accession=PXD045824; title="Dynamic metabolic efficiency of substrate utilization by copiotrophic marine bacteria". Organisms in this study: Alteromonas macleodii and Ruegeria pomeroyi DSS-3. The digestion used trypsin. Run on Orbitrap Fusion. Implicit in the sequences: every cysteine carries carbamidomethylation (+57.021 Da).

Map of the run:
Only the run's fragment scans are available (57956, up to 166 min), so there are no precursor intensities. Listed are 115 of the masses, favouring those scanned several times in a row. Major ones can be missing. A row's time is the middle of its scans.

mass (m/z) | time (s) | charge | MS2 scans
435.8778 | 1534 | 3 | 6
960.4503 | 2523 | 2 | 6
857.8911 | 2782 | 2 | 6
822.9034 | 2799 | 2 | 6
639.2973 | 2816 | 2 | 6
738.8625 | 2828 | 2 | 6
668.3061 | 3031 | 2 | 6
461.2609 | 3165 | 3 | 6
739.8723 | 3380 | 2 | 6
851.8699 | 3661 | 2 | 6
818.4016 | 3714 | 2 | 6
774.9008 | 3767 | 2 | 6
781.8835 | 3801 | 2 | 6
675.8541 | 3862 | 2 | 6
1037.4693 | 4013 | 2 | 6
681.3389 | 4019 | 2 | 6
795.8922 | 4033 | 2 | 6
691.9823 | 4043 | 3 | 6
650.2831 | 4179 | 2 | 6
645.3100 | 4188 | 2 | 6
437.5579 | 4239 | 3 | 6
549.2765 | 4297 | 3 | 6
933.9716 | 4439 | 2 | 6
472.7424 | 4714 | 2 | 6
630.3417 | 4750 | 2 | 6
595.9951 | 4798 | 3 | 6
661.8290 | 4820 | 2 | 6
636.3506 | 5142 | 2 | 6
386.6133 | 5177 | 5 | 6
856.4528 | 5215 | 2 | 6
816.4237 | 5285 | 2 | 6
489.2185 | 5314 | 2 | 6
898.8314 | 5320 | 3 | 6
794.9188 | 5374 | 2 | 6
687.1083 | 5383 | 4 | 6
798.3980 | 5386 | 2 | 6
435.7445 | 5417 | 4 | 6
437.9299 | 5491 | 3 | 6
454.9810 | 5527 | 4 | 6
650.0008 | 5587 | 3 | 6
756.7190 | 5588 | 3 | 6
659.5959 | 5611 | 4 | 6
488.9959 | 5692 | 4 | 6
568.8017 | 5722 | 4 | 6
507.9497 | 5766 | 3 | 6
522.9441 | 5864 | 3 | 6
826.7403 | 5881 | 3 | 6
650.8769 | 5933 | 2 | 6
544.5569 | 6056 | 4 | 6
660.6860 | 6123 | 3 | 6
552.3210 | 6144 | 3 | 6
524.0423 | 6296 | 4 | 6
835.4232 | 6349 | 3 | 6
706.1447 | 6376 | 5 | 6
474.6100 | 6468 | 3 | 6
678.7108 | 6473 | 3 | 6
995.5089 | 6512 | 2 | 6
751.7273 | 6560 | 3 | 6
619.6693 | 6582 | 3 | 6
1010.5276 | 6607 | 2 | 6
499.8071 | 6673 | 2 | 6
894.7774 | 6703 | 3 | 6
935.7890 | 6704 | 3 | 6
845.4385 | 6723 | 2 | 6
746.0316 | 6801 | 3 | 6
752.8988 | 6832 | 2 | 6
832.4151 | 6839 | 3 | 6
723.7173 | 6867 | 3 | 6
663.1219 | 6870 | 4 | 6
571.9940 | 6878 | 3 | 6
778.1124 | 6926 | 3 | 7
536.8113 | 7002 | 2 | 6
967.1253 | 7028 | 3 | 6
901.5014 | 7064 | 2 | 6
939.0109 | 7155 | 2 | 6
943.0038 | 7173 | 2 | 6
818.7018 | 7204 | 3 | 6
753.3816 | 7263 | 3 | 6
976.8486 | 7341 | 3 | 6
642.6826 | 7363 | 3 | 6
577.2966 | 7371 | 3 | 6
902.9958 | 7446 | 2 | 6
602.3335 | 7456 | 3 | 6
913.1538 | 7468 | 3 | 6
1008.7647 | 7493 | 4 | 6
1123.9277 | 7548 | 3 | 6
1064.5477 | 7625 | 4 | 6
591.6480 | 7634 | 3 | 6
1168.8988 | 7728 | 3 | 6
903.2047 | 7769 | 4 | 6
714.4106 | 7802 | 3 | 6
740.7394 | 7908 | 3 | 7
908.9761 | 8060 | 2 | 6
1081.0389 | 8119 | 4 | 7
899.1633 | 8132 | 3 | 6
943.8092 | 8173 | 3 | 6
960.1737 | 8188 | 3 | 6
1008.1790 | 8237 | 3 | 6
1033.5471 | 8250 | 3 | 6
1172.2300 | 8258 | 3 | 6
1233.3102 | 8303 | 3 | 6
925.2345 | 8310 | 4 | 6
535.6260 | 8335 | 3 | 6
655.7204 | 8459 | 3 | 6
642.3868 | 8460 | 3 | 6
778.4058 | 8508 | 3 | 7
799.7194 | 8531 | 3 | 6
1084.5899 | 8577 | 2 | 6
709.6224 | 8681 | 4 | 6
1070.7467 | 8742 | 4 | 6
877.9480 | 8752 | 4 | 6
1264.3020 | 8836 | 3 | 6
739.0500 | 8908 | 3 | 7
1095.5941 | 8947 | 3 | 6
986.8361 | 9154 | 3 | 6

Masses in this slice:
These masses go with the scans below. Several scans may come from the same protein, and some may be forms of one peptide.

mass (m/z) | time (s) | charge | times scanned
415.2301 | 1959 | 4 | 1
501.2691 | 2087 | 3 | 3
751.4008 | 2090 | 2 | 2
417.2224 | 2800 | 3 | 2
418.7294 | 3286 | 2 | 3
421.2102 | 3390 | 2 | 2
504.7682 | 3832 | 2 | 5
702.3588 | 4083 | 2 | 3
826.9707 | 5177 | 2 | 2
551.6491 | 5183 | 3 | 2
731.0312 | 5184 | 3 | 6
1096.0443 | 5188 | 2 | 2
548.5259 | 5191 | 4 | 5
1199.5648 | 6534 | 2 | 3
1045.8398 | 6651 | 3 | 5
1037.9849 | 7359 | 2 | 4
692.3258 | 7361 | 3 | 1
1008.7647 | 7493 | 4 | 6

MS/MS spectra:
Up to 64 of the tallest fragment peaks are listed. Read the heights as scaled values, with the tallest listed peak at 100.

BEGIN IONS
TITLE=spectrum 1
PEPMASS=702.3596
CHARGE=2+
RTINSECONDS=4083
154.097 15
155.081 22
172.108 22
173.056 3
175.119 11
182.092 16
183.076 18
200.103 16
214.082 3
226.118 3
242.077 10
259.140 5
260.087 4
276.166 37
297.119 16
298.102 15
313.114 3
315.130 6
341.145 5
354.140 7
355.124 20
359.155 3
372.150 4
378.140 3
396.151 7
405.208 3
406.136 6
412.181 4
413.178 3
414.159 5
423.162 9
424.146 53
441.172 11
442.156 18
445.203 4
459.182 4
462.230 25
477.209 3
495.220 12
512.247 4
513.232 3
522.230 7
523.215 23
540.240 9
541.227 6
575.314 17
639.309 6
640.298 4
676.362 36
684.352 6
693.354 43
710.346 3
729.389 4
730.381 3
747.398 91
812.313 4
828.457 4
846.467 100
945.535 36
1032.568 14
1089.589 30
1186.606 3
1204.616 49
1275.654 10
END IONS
Candidate sequences:
1. QADGSVVATLGETR (almost certain)
Interpreted peaks:
- y8, 846.47
- y7, 747.40
- y12, 1204.62
- precursor-H2O^2, 693.35
- y2, 276.17
- y6, 676.36
- y9, 945.54
- y11, 1089.59
- y4, 462.23
- a2, 172.11
- b4-NH3, 355.12
- b5-NH3, 442.16
- b2-NH3, 183.08
- y5, 575.31
- b2-H2O, 182.09
- b3-H2O, 297.12
- b2, 200.10
- b3-NH3, 298.10
- y10, 1032.57
- y1, 175.12
- b5-H2O, 441.17
- y13, 1275.65
- internal-DGS-H2O, 242.08
- b6-H2O, 540.24
- b4-H2O, 354.14
- b7-H2O, 639.31
- b6-NH3, 541.23
- b3, 315.13
- y2-NH3, 259.14
- b7-NH3, 640.30
- internal-DGS, 260.09
- y7-H2O, 729.39
- y8-H2O, 828.46
- y4-NH3, 445.20
- b5, 459.18
- b4, 372.15
- y12-H2O, 1186.61
- internal-DG, 173.06
- b8-H2O, 710.35
- y3, 405.21
- internal-DGSV, 359.16

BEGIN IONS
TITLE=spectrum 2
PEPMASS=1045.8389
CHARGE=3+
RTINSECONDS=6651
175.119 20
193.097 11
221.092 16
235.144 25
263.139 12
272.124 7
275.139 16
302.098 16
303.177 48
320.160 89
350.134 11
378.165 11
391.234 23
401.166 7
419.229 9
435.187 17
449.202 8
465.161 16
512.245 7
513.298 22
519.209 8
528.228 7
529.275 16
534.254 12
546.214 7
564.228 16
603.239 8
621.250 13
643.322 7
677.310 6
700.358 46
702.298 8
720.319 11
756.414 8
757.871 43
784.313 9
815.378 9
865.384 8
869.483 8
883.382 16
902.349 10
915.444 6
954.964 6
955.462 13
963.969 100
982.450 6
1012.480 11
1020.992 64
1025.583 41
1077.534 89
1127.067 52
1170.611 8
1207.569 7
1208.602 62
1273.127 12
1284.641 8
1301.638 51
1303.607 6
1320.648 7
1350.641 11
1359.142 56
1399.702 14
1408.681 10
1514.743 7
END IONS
Candidate sequences:
1. VGYVDGEYVLNPTVDDMQDLRLNPEQR (almost certain)
Interpreted peaks:
- y16^2, 963.97
- b3, 320.16
- y18^2, 1077.53
- y17^2, 1020.99
- y20^2, 1208.60
- y23^2, 1359.14
- y19^2, 1127.07
- y22^2, 1301.64
- y2, 303.18
- y11^2, 700.36
- y12^2, 757.87
- y8, 1025.58
- internal-YV-CO, 235.14
- a4, 391.23
- y8^2, 513.30
- y1, 175.12
- internal-GYVD, 435.19
- y4, 529.28
- b8, 883.38
- internal-DGEY, 465.16
- internal-DGE, 302.10
- internal-GY, 221.09
- y11, 1399.70
- y16-NH3^2, 955.46
- internal-YV, 263.14
- y21^2, 1273.13
- b5, 534.25
- y17-NH3^2, 1012.48
- y23-NH3^2, 1350.64
- internal-YVD, 378.17
- internal-GEY, 350.13
- b7, 720.32
- internal-GY-CO, 193.10
- y24^2, 1408.68
- b4, 419.23
- y13^2, 815.38
- internal-GEYV, 449.20
- internal-VDG, 272.12
- internal-VDGE, 401.17
- y12, 1514.74
- internal-PTVDD, 528.23
- y4-NH3, 512.25
- y15^2, 915.44
- y16-H2O^2, 954.96
- b9, 982.45

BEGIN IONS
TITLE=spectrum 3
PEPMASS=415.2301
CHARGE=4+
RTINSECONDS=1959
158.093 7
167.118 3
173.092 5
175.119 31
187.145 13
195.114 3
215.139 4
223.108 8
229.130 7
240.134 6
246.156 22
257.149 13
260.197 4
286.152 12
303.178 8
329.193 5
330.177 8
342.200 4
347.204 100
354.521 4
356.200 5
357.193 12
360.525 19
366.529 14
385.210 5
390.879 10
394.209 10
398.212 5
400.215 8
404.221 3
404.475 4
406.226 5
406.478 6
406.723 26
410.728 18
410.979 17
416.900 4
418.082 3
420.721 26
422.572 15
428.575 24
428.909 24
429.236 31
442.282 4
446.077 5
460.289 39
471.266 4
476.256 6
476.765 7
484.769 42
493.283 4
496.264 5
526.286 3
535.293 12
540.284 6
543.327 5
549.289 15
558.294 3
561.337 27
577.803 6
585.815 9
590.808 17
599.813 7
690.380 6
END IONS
Candidate sequences:
1. REARPTEKETLTAR (almost certain)
Interpreted peaks:
- y3, 347.20
- b8^2, 484.77
- y4, 460.29
- y1, 175.12
- y5, 561.34
- b7^2, 420.72
- y2, 246.16
- precursor-H2O^4, 410.73
- b10-H2O^2, 590.81
- precursor-NH3^4, 410.98
- b9^2, 549.29
- b9^3, 366.53
- internal-TL-CO, 187.15
- b4^2, 257.15
- b2, 286.15
- y3-NH3, 330.18
- b10^3, 400.22
- y1-NH3, 158.09
- y2-NH3, 229.13
- b10^2, 599.81
- b8-NH3^2, 476.26
- b9-H2O^2, 540.28
- y6, 690.38
- b6^2, 356.20
- internal-TA, 173.09
- a3, 329.19
- b4-NH3, 496.26
- y5-H2O, 543.33
- internal-TL, 215.14
- y4-H2O, 442.28

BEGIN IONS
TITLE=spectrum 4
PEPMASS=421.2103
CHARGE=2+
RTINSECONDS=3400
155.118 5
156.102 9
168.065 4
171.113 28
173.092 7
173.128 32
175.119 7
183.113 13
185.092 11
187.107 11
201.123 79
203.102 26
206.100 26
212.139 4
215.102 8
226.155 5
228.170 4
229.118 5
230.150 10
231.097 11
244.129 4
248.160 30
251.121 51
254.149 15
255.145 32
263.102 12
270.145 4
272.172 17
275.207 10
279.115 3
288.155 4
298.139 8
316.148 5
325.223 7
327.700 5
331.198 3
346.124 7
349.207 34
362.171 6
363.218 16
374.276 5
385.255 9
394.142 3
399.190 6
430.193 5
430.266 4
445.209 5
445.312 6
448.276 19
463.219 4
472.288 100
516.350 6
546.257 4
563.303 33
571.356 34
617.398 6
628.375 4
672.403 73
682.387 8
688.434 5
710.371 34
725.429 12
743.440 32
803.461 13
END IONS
Candidate sequences:
1. MFDVTTK (almost certain)
Interpreted peaks:
- a2, 251.12
- y6, 710.37
- y3, 349.21
- y5, 563.30
- y2, 248.16
- y4, 448.28
- y2-H2O, 230.15
- internal-DVT-H2O, 298.14
- internal-FDV, 362.17
- internal-DVT, 316.15
- internal-FDVT, 463.22
- y4-H2O, 430.27
- b2, 279.12
- b3, 394.14
- y3-H2O, 331.20

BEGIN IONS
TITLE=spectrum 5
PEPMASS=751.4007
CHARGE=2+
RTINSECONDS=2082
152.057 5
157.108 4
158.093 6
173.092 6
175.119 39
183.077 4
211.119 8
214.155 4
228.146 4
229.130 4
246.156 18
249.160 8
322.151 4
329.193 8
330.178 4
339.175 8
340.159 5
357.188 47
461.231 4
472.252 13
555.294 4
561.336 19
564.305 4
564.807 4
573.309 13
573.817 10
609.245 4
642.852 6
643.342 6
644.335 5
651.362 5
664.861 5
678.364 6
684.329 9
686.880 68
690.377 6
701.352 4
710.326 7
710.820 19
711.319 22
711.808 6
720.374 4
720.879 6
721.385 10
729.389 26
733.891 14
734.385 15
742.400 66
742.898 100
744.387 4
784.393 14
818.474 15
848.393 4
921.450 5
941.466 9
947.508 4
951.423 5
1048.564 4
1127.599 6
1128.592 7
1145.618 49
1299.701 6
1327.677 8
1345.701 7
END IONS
Relative to scan 3, the neutral mass is about 156.10 Da lighter. Recurring here: that scan's y1, y2, y5 and y6.
Candidate sequences:
1. EARPTEKETLTAR (almost certain)
Interpreted peaks:
- precursor-H2O^2 iso1, 742.90
- y12^2, 686.88
- precursor-H2O^2, 742.40
- y10, 1145.62
- b3, 357.19
- y1, 175.12
- y5, 561.34
- y2, 246.16
- y7, 818.47
- y10^2, 573.31
- b6, 684.33
- b8, 941.47
- a3, 329.19
- b12, 1327.68
- b3-H2O, 339.18
- y10-NH3, 1128.59
- y6, 690.38
- y10-H2O, 1127.60
- y1-NH3, 158.09
- a2, 173.09
- y11-NH3^2, 642.85
- y12-NH3^2, 678.36
- y11^2, 651.36
- b3-NH3, 340.16
- y8, 947.51
- y10-H2O^2 iso1, 564.81
- y9, 1048.56
- b5, 555.29
- y2-NH3, 229.13
- y3-NH3, 330.18
- y2-H2O, 228.15
- b2-H2O, 183.08
- y1-H2O, 157.11
- y10-H2O^2, 564.31

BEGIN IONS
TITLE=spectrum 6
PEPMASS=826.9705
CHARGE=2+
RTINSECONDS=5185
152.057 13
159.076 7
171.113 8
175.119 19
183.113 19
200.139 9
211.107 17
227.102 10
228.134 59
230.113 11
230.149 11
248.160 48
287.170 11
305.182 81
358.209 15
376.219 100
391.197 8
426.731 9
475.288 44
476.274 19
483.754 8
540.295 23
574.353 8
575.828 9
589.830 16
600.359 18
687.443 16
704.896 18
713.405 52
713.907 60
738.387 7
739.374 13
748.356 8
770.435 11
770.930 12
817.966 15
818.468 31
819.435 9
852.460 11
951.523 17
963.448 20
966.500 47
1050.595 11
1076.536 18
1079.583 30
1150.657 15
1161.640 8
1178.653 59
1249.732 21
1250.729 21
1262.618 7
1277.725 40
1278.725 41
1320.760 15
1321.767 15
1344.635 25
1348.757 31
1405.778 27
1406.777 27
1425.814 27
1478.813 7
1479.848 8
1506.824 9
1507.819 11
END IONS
Candidate sequences:
1. LNPEQRLDLVVAGTK (almost certain)
Interpreted peaks:
- y4, 376.22
- y3, 305.18
- y13^2 iso1, 713.91
- b10, 1178.65
- b2, 228.13
- y13^2, 713.41
- y2, 248.16
- b8, 966.50
- y5, 475.29
- b11 iso1, 1278.73
- b11, 1277.73
- b12, 1348.76
- b9, 1079.58
- b13 iso1, 1406.78
- b13, 1405.78
- y13, 1425.81
- b9^2, 540.30
- a11 iso1, 1250.73
- a11, 1249.73
- y11^2, 600.36
- y13-NH3^2, 704.90
- b2-NH3, 211.11
- y7, 687.44
- b10^2, 589.83
- a10, 1150.66
- a12 iso1, 1321.77
- precursor-H2O^2, 817.97
- y4-H2O, 358.21
- a12, 1320.76
- internal-PEQRLD, 739.37
- y3-H2O, 287.17
- y2-H2O, 230.15
- b14 iso1, 1507.82
- internal-AGT, 230.11
- internal-PE, 227.10
- b14, 1506.82
- a2, 200.14
- b8^2, 483.75
- y6, 574.35
- internal-VA, 171.11
- internal-GT, 159.08
- b6, 738.39

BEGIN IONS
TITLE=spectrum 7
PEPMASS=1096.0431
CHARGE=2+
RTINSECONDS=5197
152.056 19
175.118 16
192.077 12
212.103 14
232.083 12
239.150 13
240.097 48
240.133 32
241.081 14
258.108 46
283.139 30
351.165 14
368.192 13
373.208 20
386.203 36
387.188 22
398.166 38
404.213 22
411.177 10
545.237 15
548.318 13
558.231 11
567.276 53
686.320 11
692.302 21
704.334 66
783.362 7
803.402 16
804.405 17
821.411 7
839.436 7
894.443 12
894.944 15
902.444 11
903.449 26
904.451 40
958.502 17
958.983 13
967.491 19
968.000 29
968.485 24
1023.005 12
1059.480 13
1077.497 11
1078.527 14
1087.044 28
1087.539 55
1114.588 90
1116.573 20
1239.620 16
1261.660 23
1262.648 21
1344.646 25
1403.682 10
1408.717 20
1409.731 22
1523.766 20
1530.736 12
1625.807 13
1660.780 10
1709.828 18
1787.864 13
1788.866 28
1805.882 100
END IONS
Candidate sequences:
1. EQKPGQDFFPLTVHYQEK (almost certain)
Interpreted peaks:
- y15, 1805.88
- y9, 1114.59
- y5, 704.33
- precursor-NH3^2, 1087.54
- y4, 567.28
- b2-H2O, 240.10
- b2, 258.11
- y7, 904.45
- internal-PGQD, 398.17
- b3, 386.20
- internal-PGQ, 283.14
- y16^2 iso1, 968.00
- y15-NH3, 1788.87
- precursor-H2O^2, 1087.04
- y15^2, 903.45
- y10, 1261.66
- y3, 404.21
- y11 iso1, 1409.73
- y3-NH3, 387.19
- internal-PGQDFF, 692.30
- y11, 1408.72
- y16^2, 967.49
- y6 iso1, 804.41
- y6, 803.40
- internal-PGQDF, 545.24
- b15^2 iso1, 894.94
- b2-NH3, 241.08
- y16-NH3^2, 958.98
- b15, 1787.86
- internal-PLTVH, 548.32
- b9-H2O, 1059.48
- b3-H2O, 368.19
- b15^2, 894.44
- y5-H2O, 686.32
- b9, 1077.50
- internal-HYQE, 558.23
- b7, 783.36

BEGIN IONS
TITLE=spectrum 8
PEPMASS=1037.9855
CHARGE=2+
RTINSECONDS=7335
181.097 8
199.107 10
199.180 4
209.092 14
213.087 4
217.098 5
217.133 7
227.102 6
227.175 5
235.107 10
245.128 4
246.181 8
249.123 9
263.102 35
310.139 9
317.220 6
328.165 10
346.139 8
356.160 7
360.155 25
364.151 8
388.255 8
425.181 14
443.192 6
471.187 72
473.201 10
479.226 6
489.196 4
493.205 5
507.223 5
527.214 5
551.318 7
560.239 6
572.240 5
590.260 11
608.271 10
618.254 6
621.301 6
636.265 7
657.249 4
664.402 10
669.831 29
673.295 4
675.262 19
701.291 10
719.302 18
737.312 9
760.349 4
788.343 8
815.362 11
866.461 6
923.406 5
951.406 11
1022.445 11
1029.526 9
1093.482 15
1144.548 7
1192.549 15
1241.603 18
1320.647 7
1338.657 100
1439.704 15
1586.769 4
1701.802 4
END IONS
Candidate sequences:
1. EPFDFTPPDYSDLYAAVK (almost certain)
Interpreted peaks:
- y12, 1338.66
- b4-H2O, 471.19
- internal-FD, 263.10
- y12^2, 669.83
- internal-PFD, 360.16
- internal-PPDYSD, 675.26
- b6-H2O, 719.30
- y11, 1241.60
- y13, 1439.70
- b2-H2O, 209.09
- y6, 664.40
- internal-YA, 235.11
- a2, 199.11
- internal-PPDY, 473.20
- a5, 608.27
- b6, 737.31
- internal-PPD, 310.14
- y9, 1029.53
- internal-FT, 249.12
- y4, 388.26
- internal-DFT-H2O, 346.14
- y2, 246.18
- internal-DFT, 364.15
- y12-H2O, 1320.65
- y5, 551.32
- y10, 1144.55
- b3-H2O, 356.16
- b5, 636.27
- internal-PF-CO, 217.13
- y3, 317.22
- b5-H2O, 618.25
- b2, 227.10
- y8, 866.46
- y11^2, 621.30
- internal-PFDF, 507.22
- internal-PF, 245.13
- internal-PD, 213.09
- b4, 489.20
- y14, 1586.77
- y15, 1701.80

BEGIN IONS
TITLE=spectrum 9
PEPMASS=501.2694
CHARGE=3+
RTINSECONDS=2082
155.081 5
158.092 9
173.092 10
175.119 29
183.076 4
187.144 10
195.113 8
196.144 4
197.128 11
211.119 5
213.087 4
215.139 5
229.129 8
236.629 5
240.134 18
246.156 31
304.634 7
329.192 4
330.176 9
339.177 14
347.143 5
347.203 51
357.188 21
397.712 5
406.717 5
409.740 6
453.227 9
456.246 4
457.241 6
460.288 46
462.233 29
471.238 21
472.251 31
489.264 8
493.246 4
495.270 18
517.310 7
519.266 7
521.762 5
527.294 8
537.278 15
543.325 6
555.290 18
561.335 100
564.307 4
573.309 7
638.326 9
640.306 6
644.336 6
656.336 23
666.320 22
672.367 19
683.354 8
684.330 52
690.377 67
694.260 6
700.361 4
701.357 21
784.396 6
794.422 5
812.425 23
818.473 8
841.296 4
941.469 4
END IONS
The same neutral mass as scan 5, in a different charge state and at about the same time. The peaks in common include that scan's b6, b8, y1, y2, y5, y6, y7 and y10^2.
Candidate sequences:
1. EARPTEKETLTAR (almost certain)
Interpreted peaks:
- y5, 561.34
- y6, 690.38
- b6, 684.33
- y3, 347.20
- y4, 460.29
- y2, 246.16
- b8-H2O^2, 462.23
- y1, 175.12
- a6, 656.34
- b7, 812.43
- b6-H2O, 666.32
- b3, 357.19
- b8^2, 471.24
- y6-H2O, 672.37
- precursor-H2O^3, 495.27
- b5, 555.29
- b5-H2O, 537.28
- b3-H2O, 339.18
- internal-TL-H2O, 197.13
- internal-TL-CO, 187.14
- a2, 173.09
- y3-NH3, 330.18
- y1-NH3, 158.09
- y2-NH3, 229.13
- y7, 818.47
- a5, 527.29
- y10^2, 573.31
- y7^2, 409.74
- y5-H2O, 543.33
- internal-TL, 215.14
- b7^2, 406.72
- b7-H2O, 794.42
- b9^2, 521.76
- b7-H2O^2, 397.71
- a3, 329.19
- y10-H2O^2, 564.31
- b2-H2O, 183.08
- b8, 941.47
- internal-PTEK, 456.25

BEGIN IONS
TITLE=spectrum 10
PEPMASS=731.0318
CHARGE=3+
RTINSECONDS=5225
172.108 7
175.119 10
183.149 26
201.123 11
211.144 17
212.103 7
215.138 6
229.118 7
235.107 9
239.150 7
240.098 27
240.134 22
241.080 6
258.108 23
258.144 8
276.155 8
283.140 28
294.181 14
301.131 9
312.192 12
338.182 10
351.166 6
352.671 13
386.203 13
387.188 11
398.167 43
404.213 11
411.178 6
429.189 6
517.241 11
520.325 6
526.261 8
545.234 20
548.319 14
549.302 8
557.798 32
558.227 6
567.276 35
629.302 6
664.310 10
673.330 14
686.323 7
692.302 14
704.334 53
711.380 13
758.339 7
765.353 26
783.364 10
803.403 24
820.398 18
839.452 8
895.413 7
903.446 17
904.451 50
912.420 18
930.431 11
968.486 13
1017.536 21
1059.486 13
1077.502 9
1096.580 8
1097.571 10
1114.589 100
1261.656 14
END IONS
The same neutral mass as scan 7, at another charge and at about the same time. The peaks in common include that scan's y3, y4, y5, y6, y7, y9, y10 and y15^2.
Candidate sequences:
1. EQKPGQDFFPLTVHYQEK (almost certain)
Interpreted peaks:
- y9, 1114.59
- y5, 704.33
- y7, 904.45
- internal-PGQD, 398.17
- y4, 567.28
- y9^2, 557.80
- internal-PGQ, 283.14
- b2-H2O, 240.10
- internal-PL-CO, 183.15
- b7-H2O, 765.35
- y6, 803.40
- b2, 258.11
- y8, 1017.54
- internal-PGQDF, 545.23
- b8-H2O, 912.42
- y15^2, 903.45
- internal-PL, 211.14
- y10, 1261.66
- internal-PGQDFF, 692.30
- internal-PLTVH, 548.32
- internal-PLT-H2O, 294.18
- internal-PLTVHY, 711.38
- b9-H2O, 1059.49
- y5^2, 352.67
- b3, 386.20
- internal-PLT, 312.19
- b8, 930.43
- y3, 404.21
- internal-TV, 201.12
- y3-NH3, 387.19
- y9-NH3, 1097.57
- internal-TVH, 338.18
- b7, 783.36
- b9, 1077.50
- internal-HY, 301.13
- y2, 276.16
- y2-H2O, 258.14
- y9-H2O, 1096.58
- y5-H2O, 686.32
- b2-NH3, 241.08
- internal-HYQ, 429.19
- internal-LT, 215.14
- internal-HYQE, 558.23

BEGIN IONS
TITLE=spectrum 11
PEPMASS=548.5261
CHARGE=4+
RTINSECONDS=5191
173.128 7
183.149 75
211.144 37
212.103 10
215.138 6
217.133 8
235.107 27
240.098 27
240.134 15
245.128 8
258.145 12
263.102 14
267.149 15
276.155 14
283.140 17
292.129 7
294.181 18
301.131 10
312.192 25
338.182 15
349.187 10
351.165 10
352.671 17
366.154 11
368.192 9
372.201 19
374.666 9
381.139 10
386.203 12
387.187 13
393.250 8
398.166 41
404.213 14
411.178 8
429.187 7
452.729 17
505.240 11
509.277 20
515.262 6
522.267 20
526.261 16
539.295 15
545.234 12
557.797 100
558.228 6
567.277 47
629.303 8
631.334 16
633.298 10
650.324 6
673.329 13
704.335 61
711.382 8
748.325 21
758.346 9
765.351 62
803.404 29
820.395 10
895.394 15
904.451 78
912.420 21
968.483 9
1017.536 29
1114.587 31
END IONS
The same neutral mass as scan 10, in a different charge state. Recurring here: scan 10's y4, y5, y5^2, y6, y7, y8, y9 and y9^2.
Candidate sequences:
1. EQKPGQDFFPLTVHYQEK (almost certain)
Interpreted peaks:
- y9^2, 557.80
- y7, 904.45
- internal-PL-CO, 183.15
- b7-H2O, 765.35
- y5, 704.34
- y4, 567.28
- internal-PGQD, 398.17
- internal-PL, 211.14
- y9, 1114.59
- y6, 803.40
- y8, 1017.54
- internal-DF-CO, 235.11
- b2-H2O, 240.10
- internal-PLT, 312.19
- b8-H2O, 912.42
- b5-H2O, 522.27
- y8^2, 509.28
- y9^3, 372.20
- internal-PLT-H2O, 294.18
- y5^2, 352.67
- internal-PGQ, 283.14
- y7^2, 452.73
- y10^2, 631.33
- internal-TVH, 338.18
- y2, 276.16
- internal-DF, 263.10
- y3, 404.21
- y3-NH3, 387.19
- y2-H2O, 258.15
- b3, 386.20
- internal-PGQDF, 545.23
- internal-HY, 301.13
- b3-H2O, 368.19
- internal-FP-CO, 217.13
- internal-PLTVHY, 711.38
- internal-FP, 245.13
- internal-YQ, 292.13
- internal-HYQ, 429.19
- b6-H2O, 650.32
- internal-LT, 215.14
- internal-HYQE, 558.23

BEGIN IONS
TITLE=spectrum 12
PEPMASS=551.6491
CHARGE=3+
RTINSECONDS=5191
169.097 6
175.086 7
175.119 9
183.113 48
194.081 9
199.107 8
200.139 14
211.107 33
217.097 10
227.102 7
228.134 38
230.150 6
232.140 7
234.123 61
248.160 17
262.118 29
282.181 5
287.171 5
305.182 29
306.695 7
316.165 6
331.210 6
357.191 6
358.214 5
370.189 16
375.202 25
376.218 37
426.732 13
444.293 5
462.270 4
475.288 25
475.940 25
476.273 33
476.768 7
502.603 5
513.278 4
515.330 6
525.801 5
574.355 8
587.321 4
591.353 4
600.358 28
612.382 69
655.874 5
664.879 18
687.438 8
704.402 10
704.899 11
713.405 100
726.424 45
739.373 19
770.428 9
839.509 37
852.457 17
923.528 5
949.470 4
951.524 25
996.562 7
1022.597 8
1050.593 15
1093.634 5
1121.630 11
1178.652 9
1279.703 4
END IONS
Same neutral mass as scan 6, in a different charge state and at about the same time. Shared peaks include scan 6's y2, y3, y4, y5, y6, y7, y11^2 and y13^2.
Candidate sequences:
1. LNPEQRLDLVVAGTK (almost certain)
Interpreted peaks:
- y13^2, 713.41
- b2, 228.13
- y4, 376.22
- b2-NH3, 211.11
- y13^3 iso1, 476.27
- y3, 305.18
- y11^2, 600.36
- y13^3, 475.94
- y5, 475.29
- internal-PEQRLD, 739.37
- y12^2, 664.88
- y2, 248.16
- a2, 200.14
- y13-NH3^2, 704.90
- y13-H2O^2, 704.40
- b10, 1178.65
- y14^2, 770.43
- y6, 574.36
- y7, 687.44
- y2-H2O, 230.15
- y12-H2O^2, 655.87
- y3-H2O, 287.17
- internal-QRLD, 513.28
- b8-NH3, 949.47
- y11-H2O^2, 591.35

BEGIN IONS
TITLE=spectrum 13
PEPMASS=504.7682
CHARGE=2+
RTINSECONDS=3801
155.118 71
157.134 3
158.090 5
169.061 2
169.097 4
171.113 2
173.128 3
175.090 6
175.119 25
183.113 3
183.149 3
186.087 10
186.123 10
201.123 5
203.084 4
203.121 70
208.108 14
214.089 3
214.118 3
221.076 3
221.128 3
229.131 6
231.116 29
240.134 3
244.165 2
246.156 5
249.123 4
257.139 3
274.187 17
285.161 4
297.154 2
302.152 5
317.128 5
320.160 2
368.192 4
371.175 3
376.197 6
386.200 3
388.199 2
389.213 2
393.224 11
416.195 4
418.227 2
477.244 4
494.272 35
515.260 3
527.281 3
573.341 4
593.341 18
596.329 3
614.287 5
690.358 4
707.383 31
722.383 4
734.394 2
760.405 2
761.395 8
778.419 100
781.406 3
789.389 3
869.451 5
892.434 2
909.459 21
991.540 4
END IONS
Candidate sequences:
1. VMANVTFAR (almost certain)
Interpreted peaks:
- y7, 778.42
- a2, 203.12
- y4, 494.27
- y6, 707.38
- b2, 231.12
- y1, 175.12
- y8, 909.46
- y5, 593.34
- y3, 393.22
- internal-AN, 186.09
- internal-NV-CO, 186.12
- y7-NH3, 761.40
- internal-MA-CO, 175.09
- y3-NH3, 376.20
- y2-NH3, 229.13
- internal-MAN, 317.13
- y1-NH3, 158.09
- internal-VT, 201.12
- y2, 246.16
- b3, 302.15
- y6-NH3, 690.36
- internal-MA, 203.08
- y4-NH3, 477.24
- b4, 416.20
- internal-TF, 249.12
- internal-ANVT, 386.20
- internal-VT-CO, 173.13
- internal-VT-H2O, 183.11
- internal-TF-CO, 221.13
- internal-NV, 214.12
- b5, 515.26
- a4, 388.20
- y7-H2O, 760.41
- y8-NH3, 892.43
- internal-TFA, 320.16

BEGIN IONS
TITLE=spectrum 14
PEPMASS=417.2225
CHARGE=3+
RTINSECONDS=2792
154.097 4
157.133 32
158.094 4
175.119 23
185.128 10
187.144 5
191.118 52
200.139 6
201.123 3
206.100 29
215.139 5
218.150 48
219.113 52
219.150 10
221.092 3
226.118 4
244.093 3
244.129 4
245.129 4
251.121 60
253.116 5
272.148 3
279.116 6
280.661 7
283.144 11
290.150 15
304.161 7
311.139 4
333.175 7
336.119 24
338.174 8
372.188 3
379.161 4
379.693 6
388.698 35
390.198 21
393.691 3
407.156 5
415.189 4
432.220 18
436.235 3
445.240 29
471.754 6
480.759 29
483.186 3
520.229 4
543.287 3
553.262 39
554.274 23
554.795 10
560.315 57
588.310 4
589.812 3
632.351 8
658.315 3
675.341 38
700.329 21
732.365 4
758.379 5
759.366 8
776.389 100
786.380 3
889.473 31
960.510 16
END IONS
Candidate sequences:
1. AAFAITDKQER (almost certain)
Interpreted peaks:
- y6, 776.39
- y4, 560.32
- internal-AF-CO, 191.12
- internal-AF, 219.11
- y5, 675.34
- y6^2, 388.70
- internal-AI-CO, 157.13
- y7, 889.47
- y8^2, 480.76
- y7^2, 445.24
- y1, 175.12
- y3, 432.22
- y8, 960.51
- b3, 290.15
- internal-AI, 185.13
- y6-NH3, 759.37
- y5^2, 338.17
- y2, 304.16
- y4^2, 280.66
- y8-H2O^2, 471.75
- y6-H2O^2, 379.69
- internal-IT-CO, 187.14
- internal-IT, 215.14
- y6-H2O, 758.38
- y3-NH3, 415.19
- y1-NH3, 158.09
- internal-DK, 244.13
- internal-DKQ, 372.19
- y10^2, 589.81
- y5-NH3, 658.32
- y4-NH3, 543.29
- y7-H2O^2, 436.24
- y4-NH3^2, 272.15
Looks chimeric with: MFYGDAK (2+, m/z 416.19): y2 218.15, b2 279.12, y3 333.18, y4 390.20, y5 553.26, y6 700.33

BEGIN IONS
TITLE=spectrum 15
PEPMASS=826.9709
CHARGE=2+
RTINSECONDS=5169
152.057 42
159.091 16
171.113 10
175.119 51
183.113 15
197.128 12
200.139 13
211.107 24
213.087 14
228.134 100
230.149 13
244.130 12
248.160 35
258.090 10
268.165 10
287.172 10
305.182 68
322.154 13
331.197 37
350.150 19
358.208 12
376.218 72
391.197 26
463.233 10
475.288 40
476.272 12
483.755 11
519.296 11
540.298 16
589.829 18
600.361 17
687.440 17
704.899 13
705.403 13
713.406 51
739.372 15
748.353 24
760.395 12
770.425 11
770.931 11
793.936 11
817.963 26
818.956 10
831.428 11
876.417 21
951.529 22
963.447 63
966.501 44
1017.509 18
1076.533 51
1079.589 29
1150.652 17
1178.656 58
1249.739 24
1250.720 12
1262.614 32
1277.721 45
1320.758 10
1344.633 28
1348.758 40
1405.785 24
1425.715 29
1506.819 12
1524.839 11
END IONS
The same precursor as scan 6 and at about the same time. Shared peaks include scan 6's b14, y2, y3, y4, y5, y7, y11^2 and y13^2.
Candidate sequences:
1. LNPEQRLDLVVAGTK (almost certain)
Interpreted peaks:
- b2, 228.13
- y4, 376.22
- y3, 305.18
- b10, 1178.66
- y13^2, 713.41
- b11, 1277.72
- b8, 966.50
- y5, 475.29
- b12, 1348.76
- y2, 248.16
- b9, 1079.59
- precursor-H2O^2, 817.96
- b13, 1405.79
- b2-NH3, 211.11
- b10^2, 589.83
- y7, 687.44
- y11^2, 600.36
- a10, 1150.65
- b9^2, 540.30
- internal-PEQRLD, 739.37
- y2-H2O, 230.15
- y13-NH3^2 iso1, 705.40
- y13-NH3^2, 704.90
- a2, 200.14
- b14, 1506.82
- y4-H2O, 358.21
- y14^2 iso1, 770.93
- b8^2, 483.76
- y14^2, 770.43
- y3-H2O, 287.17
- a12, 1320.76
- internal-VA, 171.11

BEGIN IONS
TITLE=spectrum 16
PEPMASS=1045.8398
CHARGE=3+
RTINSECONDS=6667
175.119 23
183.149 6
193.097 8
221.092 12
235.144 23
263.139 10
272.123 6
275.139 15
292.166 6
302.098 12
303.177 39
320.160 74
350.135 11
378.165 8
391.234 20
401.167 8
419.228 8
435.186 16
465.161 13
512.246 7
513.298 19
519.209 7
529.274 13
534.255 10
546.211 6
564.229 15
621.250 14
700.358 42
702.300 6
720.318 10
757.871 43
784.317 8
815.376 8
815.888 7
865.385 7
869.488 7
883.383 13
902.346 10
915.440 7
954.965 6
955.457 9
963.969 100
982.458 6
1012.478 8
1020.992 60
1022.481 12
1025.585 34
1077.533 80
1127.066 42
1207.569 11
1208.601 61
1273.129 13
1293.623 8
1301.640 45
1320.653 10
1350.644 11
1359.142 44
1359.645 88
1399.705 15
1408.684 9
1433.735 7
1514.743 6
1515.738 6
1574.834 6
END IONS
Same precursor as scan 2 and at about the same time. The peaks in common include scan 2's y17^2, y18^2, y19^2, y20^2, y21^2, y22^2, y23^2 and y24^2.
Candidate sequences:
1. VGYVDGEYVLNPTVDDMQDLRLNPEQR (almost certain)
Interpreted peaks:
- y16^2, 963.97
- y23^2 iso1, 1359.65
- y18^2, 1077.53
- b3, 320.16
- y20^2, 1208.60
- y17^2, 1020.99
- y22^2, 1301.64
- y23^2, 1359.14
- y12^2, 757.87
- y11^2, 700.36
- y19^2, 1127.07
- y2, 303.18
- y8, 1025.59
- y1, 175.12
- internal-YV-CO, 235.14
- a4, 391.23
- y8^2, 513.30
- internal-GYVD, 435.19
- y11, 1399.71
- b8, 883.38
- y4, 529.27
- y21^2, 1273.13
- internal-DGEY, 465.16
- internal-GY, 221.09
- internal-DGE, 302.10
- internal-GEY, 350.14
- b7, 720.32
- b5, 534.26
- internal-YV, 263.14
- y16-NH3^2, 955.46
- y24^2, 1408.68
- b4, 419.23
- y17-NH3^2, 1012.48
- internal-VDGE, 401.17
- internal-GY-CO, 193.10
- internal-YVD, 378.17
- y4-NH3, 512.25
- y15^2, 915.44
- y16-H2O^2, 954.97
- a3, 292.17
- y12 iso1, 1515.74
- internal-VDG, 272.12
- y12, 1514.74
- b9, 982.46

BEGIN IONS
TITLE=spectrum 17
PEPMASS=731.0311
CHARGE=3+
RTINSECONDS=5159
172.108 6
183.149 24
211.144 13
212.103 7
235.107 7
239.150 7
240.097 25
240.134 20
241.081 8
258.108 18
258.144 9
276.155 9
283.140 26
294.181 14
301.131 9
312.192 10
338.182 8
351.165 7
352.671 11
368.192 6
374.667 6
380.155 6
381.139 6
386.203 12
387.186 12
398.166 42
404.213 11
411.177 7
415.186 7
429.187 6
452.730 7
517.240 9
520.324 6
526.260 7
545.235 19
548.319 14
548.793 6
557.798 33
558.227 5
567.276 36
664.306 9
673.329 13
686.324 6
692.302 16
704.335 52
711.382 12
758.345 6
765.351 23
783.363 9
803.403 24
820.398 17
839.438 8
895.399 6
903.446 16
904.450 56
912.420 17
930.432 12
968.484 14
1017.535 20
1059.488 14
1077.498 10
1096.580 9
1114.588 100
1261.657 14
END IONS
Same neutral mass as scan 7, at another charge. The peaks in common include scan 7's y3, y4, y5, y6, y7, y9, y10 and y15^2.
Candidate sequences:
1. EQKPGQDFFPLTVHYQEK (almost certain)
Interpreted peaks:
- y9, 1114.59
- y7, 904.45
- y5, 704.34
- internal-PGQD, 398.17
- y4, 567.28
- y9^2, 557.80
- internal-PGQ, 283.14
- b2-H2O, 240.10
- internal-PL-CO, 183.15
- y6, 803.40
- b7-H2O, 765.35
- y8, 1017.54
- internal-PGQDF, 545.24
- b2, 258.11
- b8-H2O, 912.42
- internal-PGQDFF, 692.30
- y15^2, 903.45
- y10, 1261.66
- internal-PLT-H2O, 294.18
- internal-PLTVH, 548.32
- b9-H2O, 1059.49
- internal-PL, 211.14
- b3, 386.20
- b8, 930.43
- internal-PLTVHY, 711.38
- y3-NH3, 387.19
- y3, 404.21
- y5^2, 352.67
- internal-PLT, 312.19
- b9, 1077.50
- y2-H2O, 258.14
- b7, 783.36
- y2, 276.16
- y9-H2O, 1096.58
- internal-HY, 301.13
- internal-TVH, 338.18
- b2-NH3, 241.08
- y7^2, 452.73
- y9-H2O^2, 548.79
- b3-H2O, 368.19
- internal-HYQ, 429.19
- y5-H2O, 686.32
- internal-HYQE, 558.23

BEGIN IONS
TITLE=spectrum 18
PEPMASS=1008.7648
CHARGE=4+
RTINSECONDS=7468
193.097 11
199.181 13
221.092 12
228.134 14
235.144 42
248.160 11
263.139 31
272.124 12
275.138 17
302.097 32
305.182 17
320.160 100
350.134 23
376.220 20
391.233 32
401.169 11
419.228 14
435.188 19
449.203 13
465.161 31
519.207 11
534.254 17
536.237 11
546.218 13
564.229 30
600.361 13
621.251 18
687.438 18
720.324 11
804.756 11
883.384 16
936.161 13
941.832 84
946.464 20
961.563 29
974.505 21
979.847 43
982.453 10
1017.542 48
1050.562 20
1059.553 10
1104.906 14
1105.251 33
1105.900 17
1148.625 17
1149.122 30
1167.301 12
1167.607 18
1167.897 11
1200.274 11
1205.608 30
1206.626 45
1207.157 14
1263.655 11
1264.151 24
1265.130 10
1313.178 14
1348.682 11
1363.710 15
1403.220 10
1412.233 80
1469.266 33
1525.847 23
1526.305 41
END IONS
Compared with scan 16, the neutral mass is about 896.53 Da heavier. The peaks in common include that scan's b3, b4, b5, b7, b8 and b9. Moved by the same mass, divided by the ion's charge: that scan's y8^2 to 961.56 (y17^2 here), y11^2 to 1148.63 (y20^2 here), y15^2 to 1363.71 (y24^2 here), y16^2 to 1412.23 (y25^2 here), y17^2 to 1469.27 (y26^2 here).
Candidate sequences:
1. VGYVDGEYVLNPTVDDMQDLRLNPEQRLDLVVAGTK (almost certain)
Interpreted peaks:
- b3, 320.16
- y25^3, 941.83
- y25^2, 1412.23
- y27^3, 1017.54
- y26^3, 979.85
- internal-YV-CO, 235.14
- y26^2, 1469.27
- internal-DGE, 302.10
- a4, 391.23
- internal-YV, 263.14
- internal-DGEY, 465.16
- y20^2 iso1, 1149.12
- y17^2, 961.56
- y22^2 iso1, 1264.15
- internal-GEY, 350.13
- y4, 376.22
- y28^3, 1050.56
- internal-GYVD, 435.19
- y7, 687.44
- b5, 534.25
- y3, 305.18
- y20^2, 1148.63
- b8, 883.38
- y24^2, 1363.71
- internal-LN, 228.13
- y29^3, 1104.91
- y23^2, 1313.18
- b4, 419.23
- y11^2, 600.36
- internal-GEYV, 449.20
- internal-GY, 221.09
- internal-VDG, 272.12
- b7, 720.32
- internal-GY-CO, 193.10
- y2, 248.16
- y22^2, 1263.66
- internal-VDGE, 401.17
- b9, 982.45
- y25-H2O^2, 1403.22

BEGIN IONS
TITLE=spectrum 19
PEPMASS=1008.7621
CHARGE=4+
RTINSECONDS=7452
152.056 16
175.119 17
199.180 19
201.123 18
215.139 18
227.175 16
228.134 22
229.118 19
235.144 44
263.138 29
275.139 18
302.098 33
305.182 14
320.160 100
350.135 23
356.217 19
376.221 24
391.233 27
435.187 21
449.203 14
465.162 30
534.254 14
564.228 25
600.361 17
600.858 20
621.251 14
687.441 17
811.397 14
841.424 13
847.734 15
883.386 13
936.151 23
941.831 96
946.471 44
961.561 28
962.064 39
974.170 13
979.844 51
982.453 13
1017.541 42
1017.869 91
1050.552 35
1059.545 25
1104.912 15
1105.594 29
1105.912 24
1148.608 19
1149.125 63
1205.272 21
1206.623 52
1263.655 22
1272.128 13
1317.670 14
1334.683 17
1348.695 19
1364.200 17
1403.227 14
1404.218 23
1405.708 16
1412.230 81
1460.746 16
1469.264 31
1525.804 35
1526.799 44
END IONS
The same precursor as scan 18 and at about the same time. The peaks in common include scan 18's y22^2, y25^2, y25^3, y26^2, y26^3, y27^3, y28^3 and y29^3.
Candidate sequences:
1. VGYVDGEYVLNPTVDDMQDLRLNPEQRLDLVVAGTK (highly likely)
Interpreted peaks:
- b3, 320.16
- y25^3, 941.83
- y27^3 iso1, 1017.87
- y25^2, 1412.23
- y26^3, 979.84
- internal-YV-CO, 235.14
- y27^3, 1017.54
- y17^2 iso1, 962.06
- y27^2, 1525.80
- y28^3, 1050.55
- internal-DGE, 302.10
- y26^2, 1469.26
- internal-DGEY, 465.16
- internal-YV, 263.14
- y17^2, 961.56
- y4, 376.22
- internal-GEY, 350.14
- internal-LN, 228.13
- y22^2, 1263.66
- internal-GYVD, 435.19
- y32^3, 1205.27
- y11^2 iso1, 600.86
- y20^2, 1148.61
- internal-DL, 229.12
- internal-TV, 201.12
- y11^2, 600.36
- y7, 687.44
- y26-NH3^2, 1460.75
- y29^3, 1104.91
- y3, 305.18
- b5, 534.25
- internal-GEYV, 449.20
- y25-H2O^2, 1403.23
- b8, 883.39
- b9, 982.45

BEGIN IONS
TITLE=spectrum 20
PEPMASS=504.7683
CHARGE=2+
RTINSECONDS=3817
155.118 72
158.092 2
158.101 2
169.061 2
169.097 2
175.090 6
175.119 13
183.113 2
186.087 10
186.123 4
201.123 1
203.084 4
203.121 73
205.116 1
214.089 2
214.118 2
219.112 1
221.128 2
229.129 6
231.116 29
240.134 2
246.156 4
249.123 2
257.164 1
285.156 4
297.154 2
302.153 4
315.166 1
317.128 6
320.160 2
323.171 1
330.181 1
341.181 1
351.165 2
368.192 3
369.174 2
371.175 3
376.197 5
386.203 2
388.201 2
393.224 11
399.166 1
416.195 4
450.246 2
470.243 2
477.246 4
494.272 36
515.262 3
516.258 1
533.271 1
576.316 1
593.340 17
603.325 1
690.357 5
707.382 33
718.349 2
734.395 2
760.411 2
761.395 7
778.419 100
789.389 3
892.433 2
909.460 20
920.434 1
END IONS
The same precursor as scan 13 and at about the same time. Recurring here: scan 13's y1, y2, y3, y4, y5, y6, y7 and y8.
Candidate sequences:
1. VMANVTFAR (almost certain)
Interpreted peaks:
- y7, 778.42
- a2, 203.12
- y4, 494.27
- y6, 707.38
- b2, 231.12
- y8, 909.46
- y5, 593.34
- y1, 175.12
- y3, 393.22
- internal-AN, 186.09
- y7-NH3, 761.40
- internal-MAN, 317.13
- internal-MA-CO, 175.09
- y2-NH3, 229.13
- y3-NH3, 376.20
- y6-NH3, 690.36
- internal-ANV, 285.16
- internal-NV-CO, 186.12
- b3, 302.15
- y4-NH3, 477.25
- y2, 246.16
- b4, 416.20
- internal-MA, 203.08
- b5, 515.26
- internal-TF, 249.12
- a4, 388.20
- internal-TF-CO, 221.13
- internal-NV, 214.12
- y8-NH3, 892.43
- internal-ANVT, 386.20
- y1-NH3, 158.09
- y7-H2O, 760.41
- internal-VT-H2O, 183.11
- internal-NVT-H2O, 297.15
- internal-TFA, 320.16
- internal-FA, 219.11
- internal-VT, 201.12
- y5-NH3, 576.32
- internal-NVT, 315.17
- b4-NH3, 399.17

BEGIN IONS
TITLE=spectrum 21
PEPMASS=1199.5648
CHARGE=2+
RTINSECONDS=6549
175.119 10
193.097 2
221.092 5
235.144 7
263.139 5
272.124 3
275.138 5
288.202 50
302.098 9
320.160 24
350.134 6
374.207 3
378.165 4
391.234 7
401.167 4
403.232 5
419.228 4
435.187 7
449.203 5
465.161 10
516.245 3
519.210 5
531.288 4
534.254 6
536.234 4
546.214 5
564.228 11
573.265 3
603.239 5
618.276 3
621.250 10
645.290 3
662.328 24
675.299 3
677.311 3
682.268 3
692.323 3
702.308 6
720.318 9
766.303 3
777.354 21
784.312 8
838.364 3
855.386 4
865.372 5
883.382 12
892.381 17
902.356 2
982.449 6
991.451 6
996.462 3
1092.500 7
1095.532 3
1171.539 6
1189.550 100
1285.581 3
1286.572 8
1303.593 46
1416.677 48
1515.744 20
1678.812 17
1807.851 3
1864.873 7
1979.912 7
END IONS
Compared with scan 2, this peptide measures about 737.38 Da lighter. Shared peaks include scan 2's b3, b4, b5, b7, b8, b9 and y1. Shifted by that mass: that scan's y8 to 288.20 (y2 here), y11 to 662.33 (y5 here), y12 to 777.35 (y6 here).
Candidate sequences:
1. VGYVDGEYVLNPTVDDMQDLR (almost certain)
Interpreted peaks:
- y10, 1189.55
- y2, 288.20
- y12, 1416.68
- y11, 1303.59
- y5, 662.33
- b3, 320.16
- y6, 777.35
- y13, 1515.74
- y14, 1678.81
- y7, 892.38
- b8, 883.38
- y1, 175.12
- internal-DGEY, 465.16
- b7, 720.32
- internal-DGE, 302.10
- y11-NH3, 1286.57
- y16, 1864.87
- internal-YV-CO, 235.14
- y17, 1979.91
- a4, 391.23
- internal-GYVD, 435.19
- y9, 1092.50
- internal-GEY, 350.13
- b7-H2O, 702.31
- y10-H2O, 1171.54
- b5, 534.25
- b9, 982.45
- y8, 991.45
- b8-H2O, 865.37
- internal-YV, 263.14
- y3, 403.23
- internal-GY, 221.09
- internal-GEYV, 449.20
- b4, 419.23
- internal-VDGE, 401.17
- internal-YVD, 378.17
- y4, 531.29
- a8, 855.39
- y11-H2O, 1285.58
- a7, 692.32
- b6-H2O, 573.27
- y15, 1807.85
- b5-H2O, 516.25
- internal-VDG, 272.12
- b10, 1095.53
- internal-GY-CO, 193.10

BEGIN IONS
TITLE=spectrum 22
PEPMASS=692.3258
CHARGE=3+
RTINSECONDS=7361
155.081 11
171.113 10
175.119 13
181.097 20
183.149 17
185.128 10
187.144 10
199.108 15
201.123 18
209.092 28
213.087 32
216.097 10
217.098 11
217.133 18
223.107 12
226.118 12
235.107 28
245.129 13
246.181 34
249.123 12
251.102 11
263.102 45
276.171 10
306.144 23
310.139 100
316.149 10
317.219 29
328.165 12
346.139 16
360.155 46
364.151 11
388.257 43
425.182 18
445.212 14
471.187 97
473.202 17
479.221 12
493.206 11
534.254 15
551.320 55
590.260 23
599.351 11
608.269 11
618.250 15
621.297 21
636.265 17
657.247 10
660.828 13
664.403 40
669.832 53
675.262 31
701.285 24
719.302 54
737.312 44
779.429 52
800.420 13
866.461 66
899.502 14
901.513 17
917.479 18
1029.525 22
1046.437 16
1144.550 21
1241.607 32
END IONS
The same neutral mass as scan 8, at another charge and at about the same time. Recurring here: scan 8's y4, y5, y6, y8, y9, y10, y11 and y12^2.
Candidate sequences:
1. EPFDFTPPDYSDLYAAVK (almost certain)
Interpreted peaks:
- internal-PPD, 310.14
- b4-H2O, 471.19
- y8, 866.46
- y5, 551.32
- b6-H2O, 719.30
- y12^2, 669.83
- y7, 779.43
- internal-PFD, 360.16
- internal-FD, 263.10
- b6, 737.31
- y4, 388.26
- y6, 664.40
- y2, 246.18
- y11, 1241.61
- internal-PD, 213.09
- internal-PPDYSD, 675.26
- y3, 317.22
- internal-YA, 235.11
- b2-H2O, 209.09
- internal-YAA, 306.14
- y9, 1029.53
- y10, 1144.55
- internal-PF-CO, 217.13
- b5, 636.27
- internal-PPDY, 473.20
- b9, 1046.44
- internal-DFT-H2O, 346.14
- a2, 199.11
- b5-H2O, 618.25
- internal-PF, 245.13
- y12-H2O^2, 660.83
- internal-YS-CO, 223.11
- internal-FT, 249.12
- internal-YS, 251.10
- a5, 608.27
- internal-DFT, 364.15
- internal-SDL, 316.15
- internal-AV, 171.11

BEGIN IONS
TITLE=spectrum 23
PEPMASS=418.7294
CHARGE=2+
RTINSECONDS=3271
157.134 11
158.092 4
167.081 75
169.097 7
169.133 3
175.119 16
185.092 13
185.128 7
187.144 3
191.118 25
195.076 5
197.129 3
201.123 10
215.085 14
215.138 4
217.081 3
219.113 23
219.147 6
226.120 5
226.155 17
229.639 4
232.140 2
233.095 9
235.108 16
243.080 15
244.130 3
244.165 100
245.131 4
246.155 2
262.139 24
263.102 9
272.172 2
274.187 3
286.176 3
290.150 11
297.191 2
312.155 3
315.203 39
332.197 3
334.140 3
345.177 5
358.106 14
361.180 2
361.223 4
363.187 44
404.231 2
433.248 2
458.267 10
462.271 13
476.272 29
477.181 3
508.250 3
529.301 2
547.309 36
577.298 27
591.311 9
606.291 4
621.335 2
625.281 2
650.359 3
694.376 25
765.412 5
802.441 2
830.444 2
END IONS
Against scan 14, the neutral mass is about 413.20 Da lighter. Recurring here: scan 14's b3. Shifted by that mass: that scan's y5 to 262.14 (y2 here), y6 to 363.19 (y3 here), y7 to 476.27 (y4 here), y8 to 547.31 (y5 here).
Candidate sequences:
1. AAFAITDK (almost certain)
Interpreted peaks:
- y3, 363.19
- y5, 547.31
- y4, 476.27
- y6, 694.38
- y2, 262.14
- b3, 290.15
- y3-H2O, 345.18
- y7, 765.41
- internal-FAI, 332.20
- internal-AIT, 286.18
- y2-H2O, 244.13
- y5-H2O, 529.30

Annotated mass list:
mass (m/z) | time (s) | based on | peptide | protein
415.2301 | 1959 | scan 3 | REARPTEKETLTAR | pnp
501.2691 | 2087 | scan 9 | EARPTEKETLTAR | pnp
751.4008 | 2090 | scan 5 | EARPTEKETLTAR | pnp
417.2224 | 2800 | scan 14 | AAFAITDKQER | pnp
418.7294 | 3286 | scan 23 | AAFAITDK | pnp
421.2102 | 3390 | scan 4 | MFDVTTK | pnp
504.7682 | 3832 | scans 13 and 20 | VMANVTFAR | pnp
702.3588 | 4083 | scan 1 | QADGSVVATLGETR | pnp
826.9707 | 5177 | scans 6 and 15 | LNPEQRLDLVVAGTK | pnp
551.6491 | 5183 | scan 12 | LNPEQRLDLVVAGTK | pnp
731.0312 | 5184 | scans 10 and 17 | EQKPGQDFFPLTVHYQEK | pnp
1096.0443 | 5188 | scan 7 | EQKPGQDFFPLTVHYQEK | pnp
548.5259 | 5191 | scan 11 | EQKPGQDFFPLTVHYQEK | pnp
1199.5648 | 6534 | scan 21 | VGYVDGEYVLNPTVDDMQDLR | pnp
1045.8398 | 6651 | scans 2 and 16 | VGYVDGEYVLNPTVDDMQDLRLNPEQR | pnp
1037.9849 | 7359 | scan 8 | EPFDFTPPDYSDLYAAVK | pnp
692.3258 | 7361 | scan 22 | EPFDFTPPDYSDLYAAVK | pnp
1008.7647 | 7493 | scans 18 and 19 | VGYVDGEYVLNPTVDDMQDLRLNPEQRLDLVVAGTK | pnp

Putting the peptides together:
- Scans 1, 2, 3, 4, 5, 6, 7, 8, 9, 10, 11, 12, 13, 14, 15, 16, 17, 18, 19, 20, 21, 22 and 23: 13 peptides of Polyribonucleotide nucleotidyltransferase (pnp, Q5LN23). These scans cover residues 1-7, 26-66, 80-93, 154-189, 235-252 and 261-271 of its 714 residues.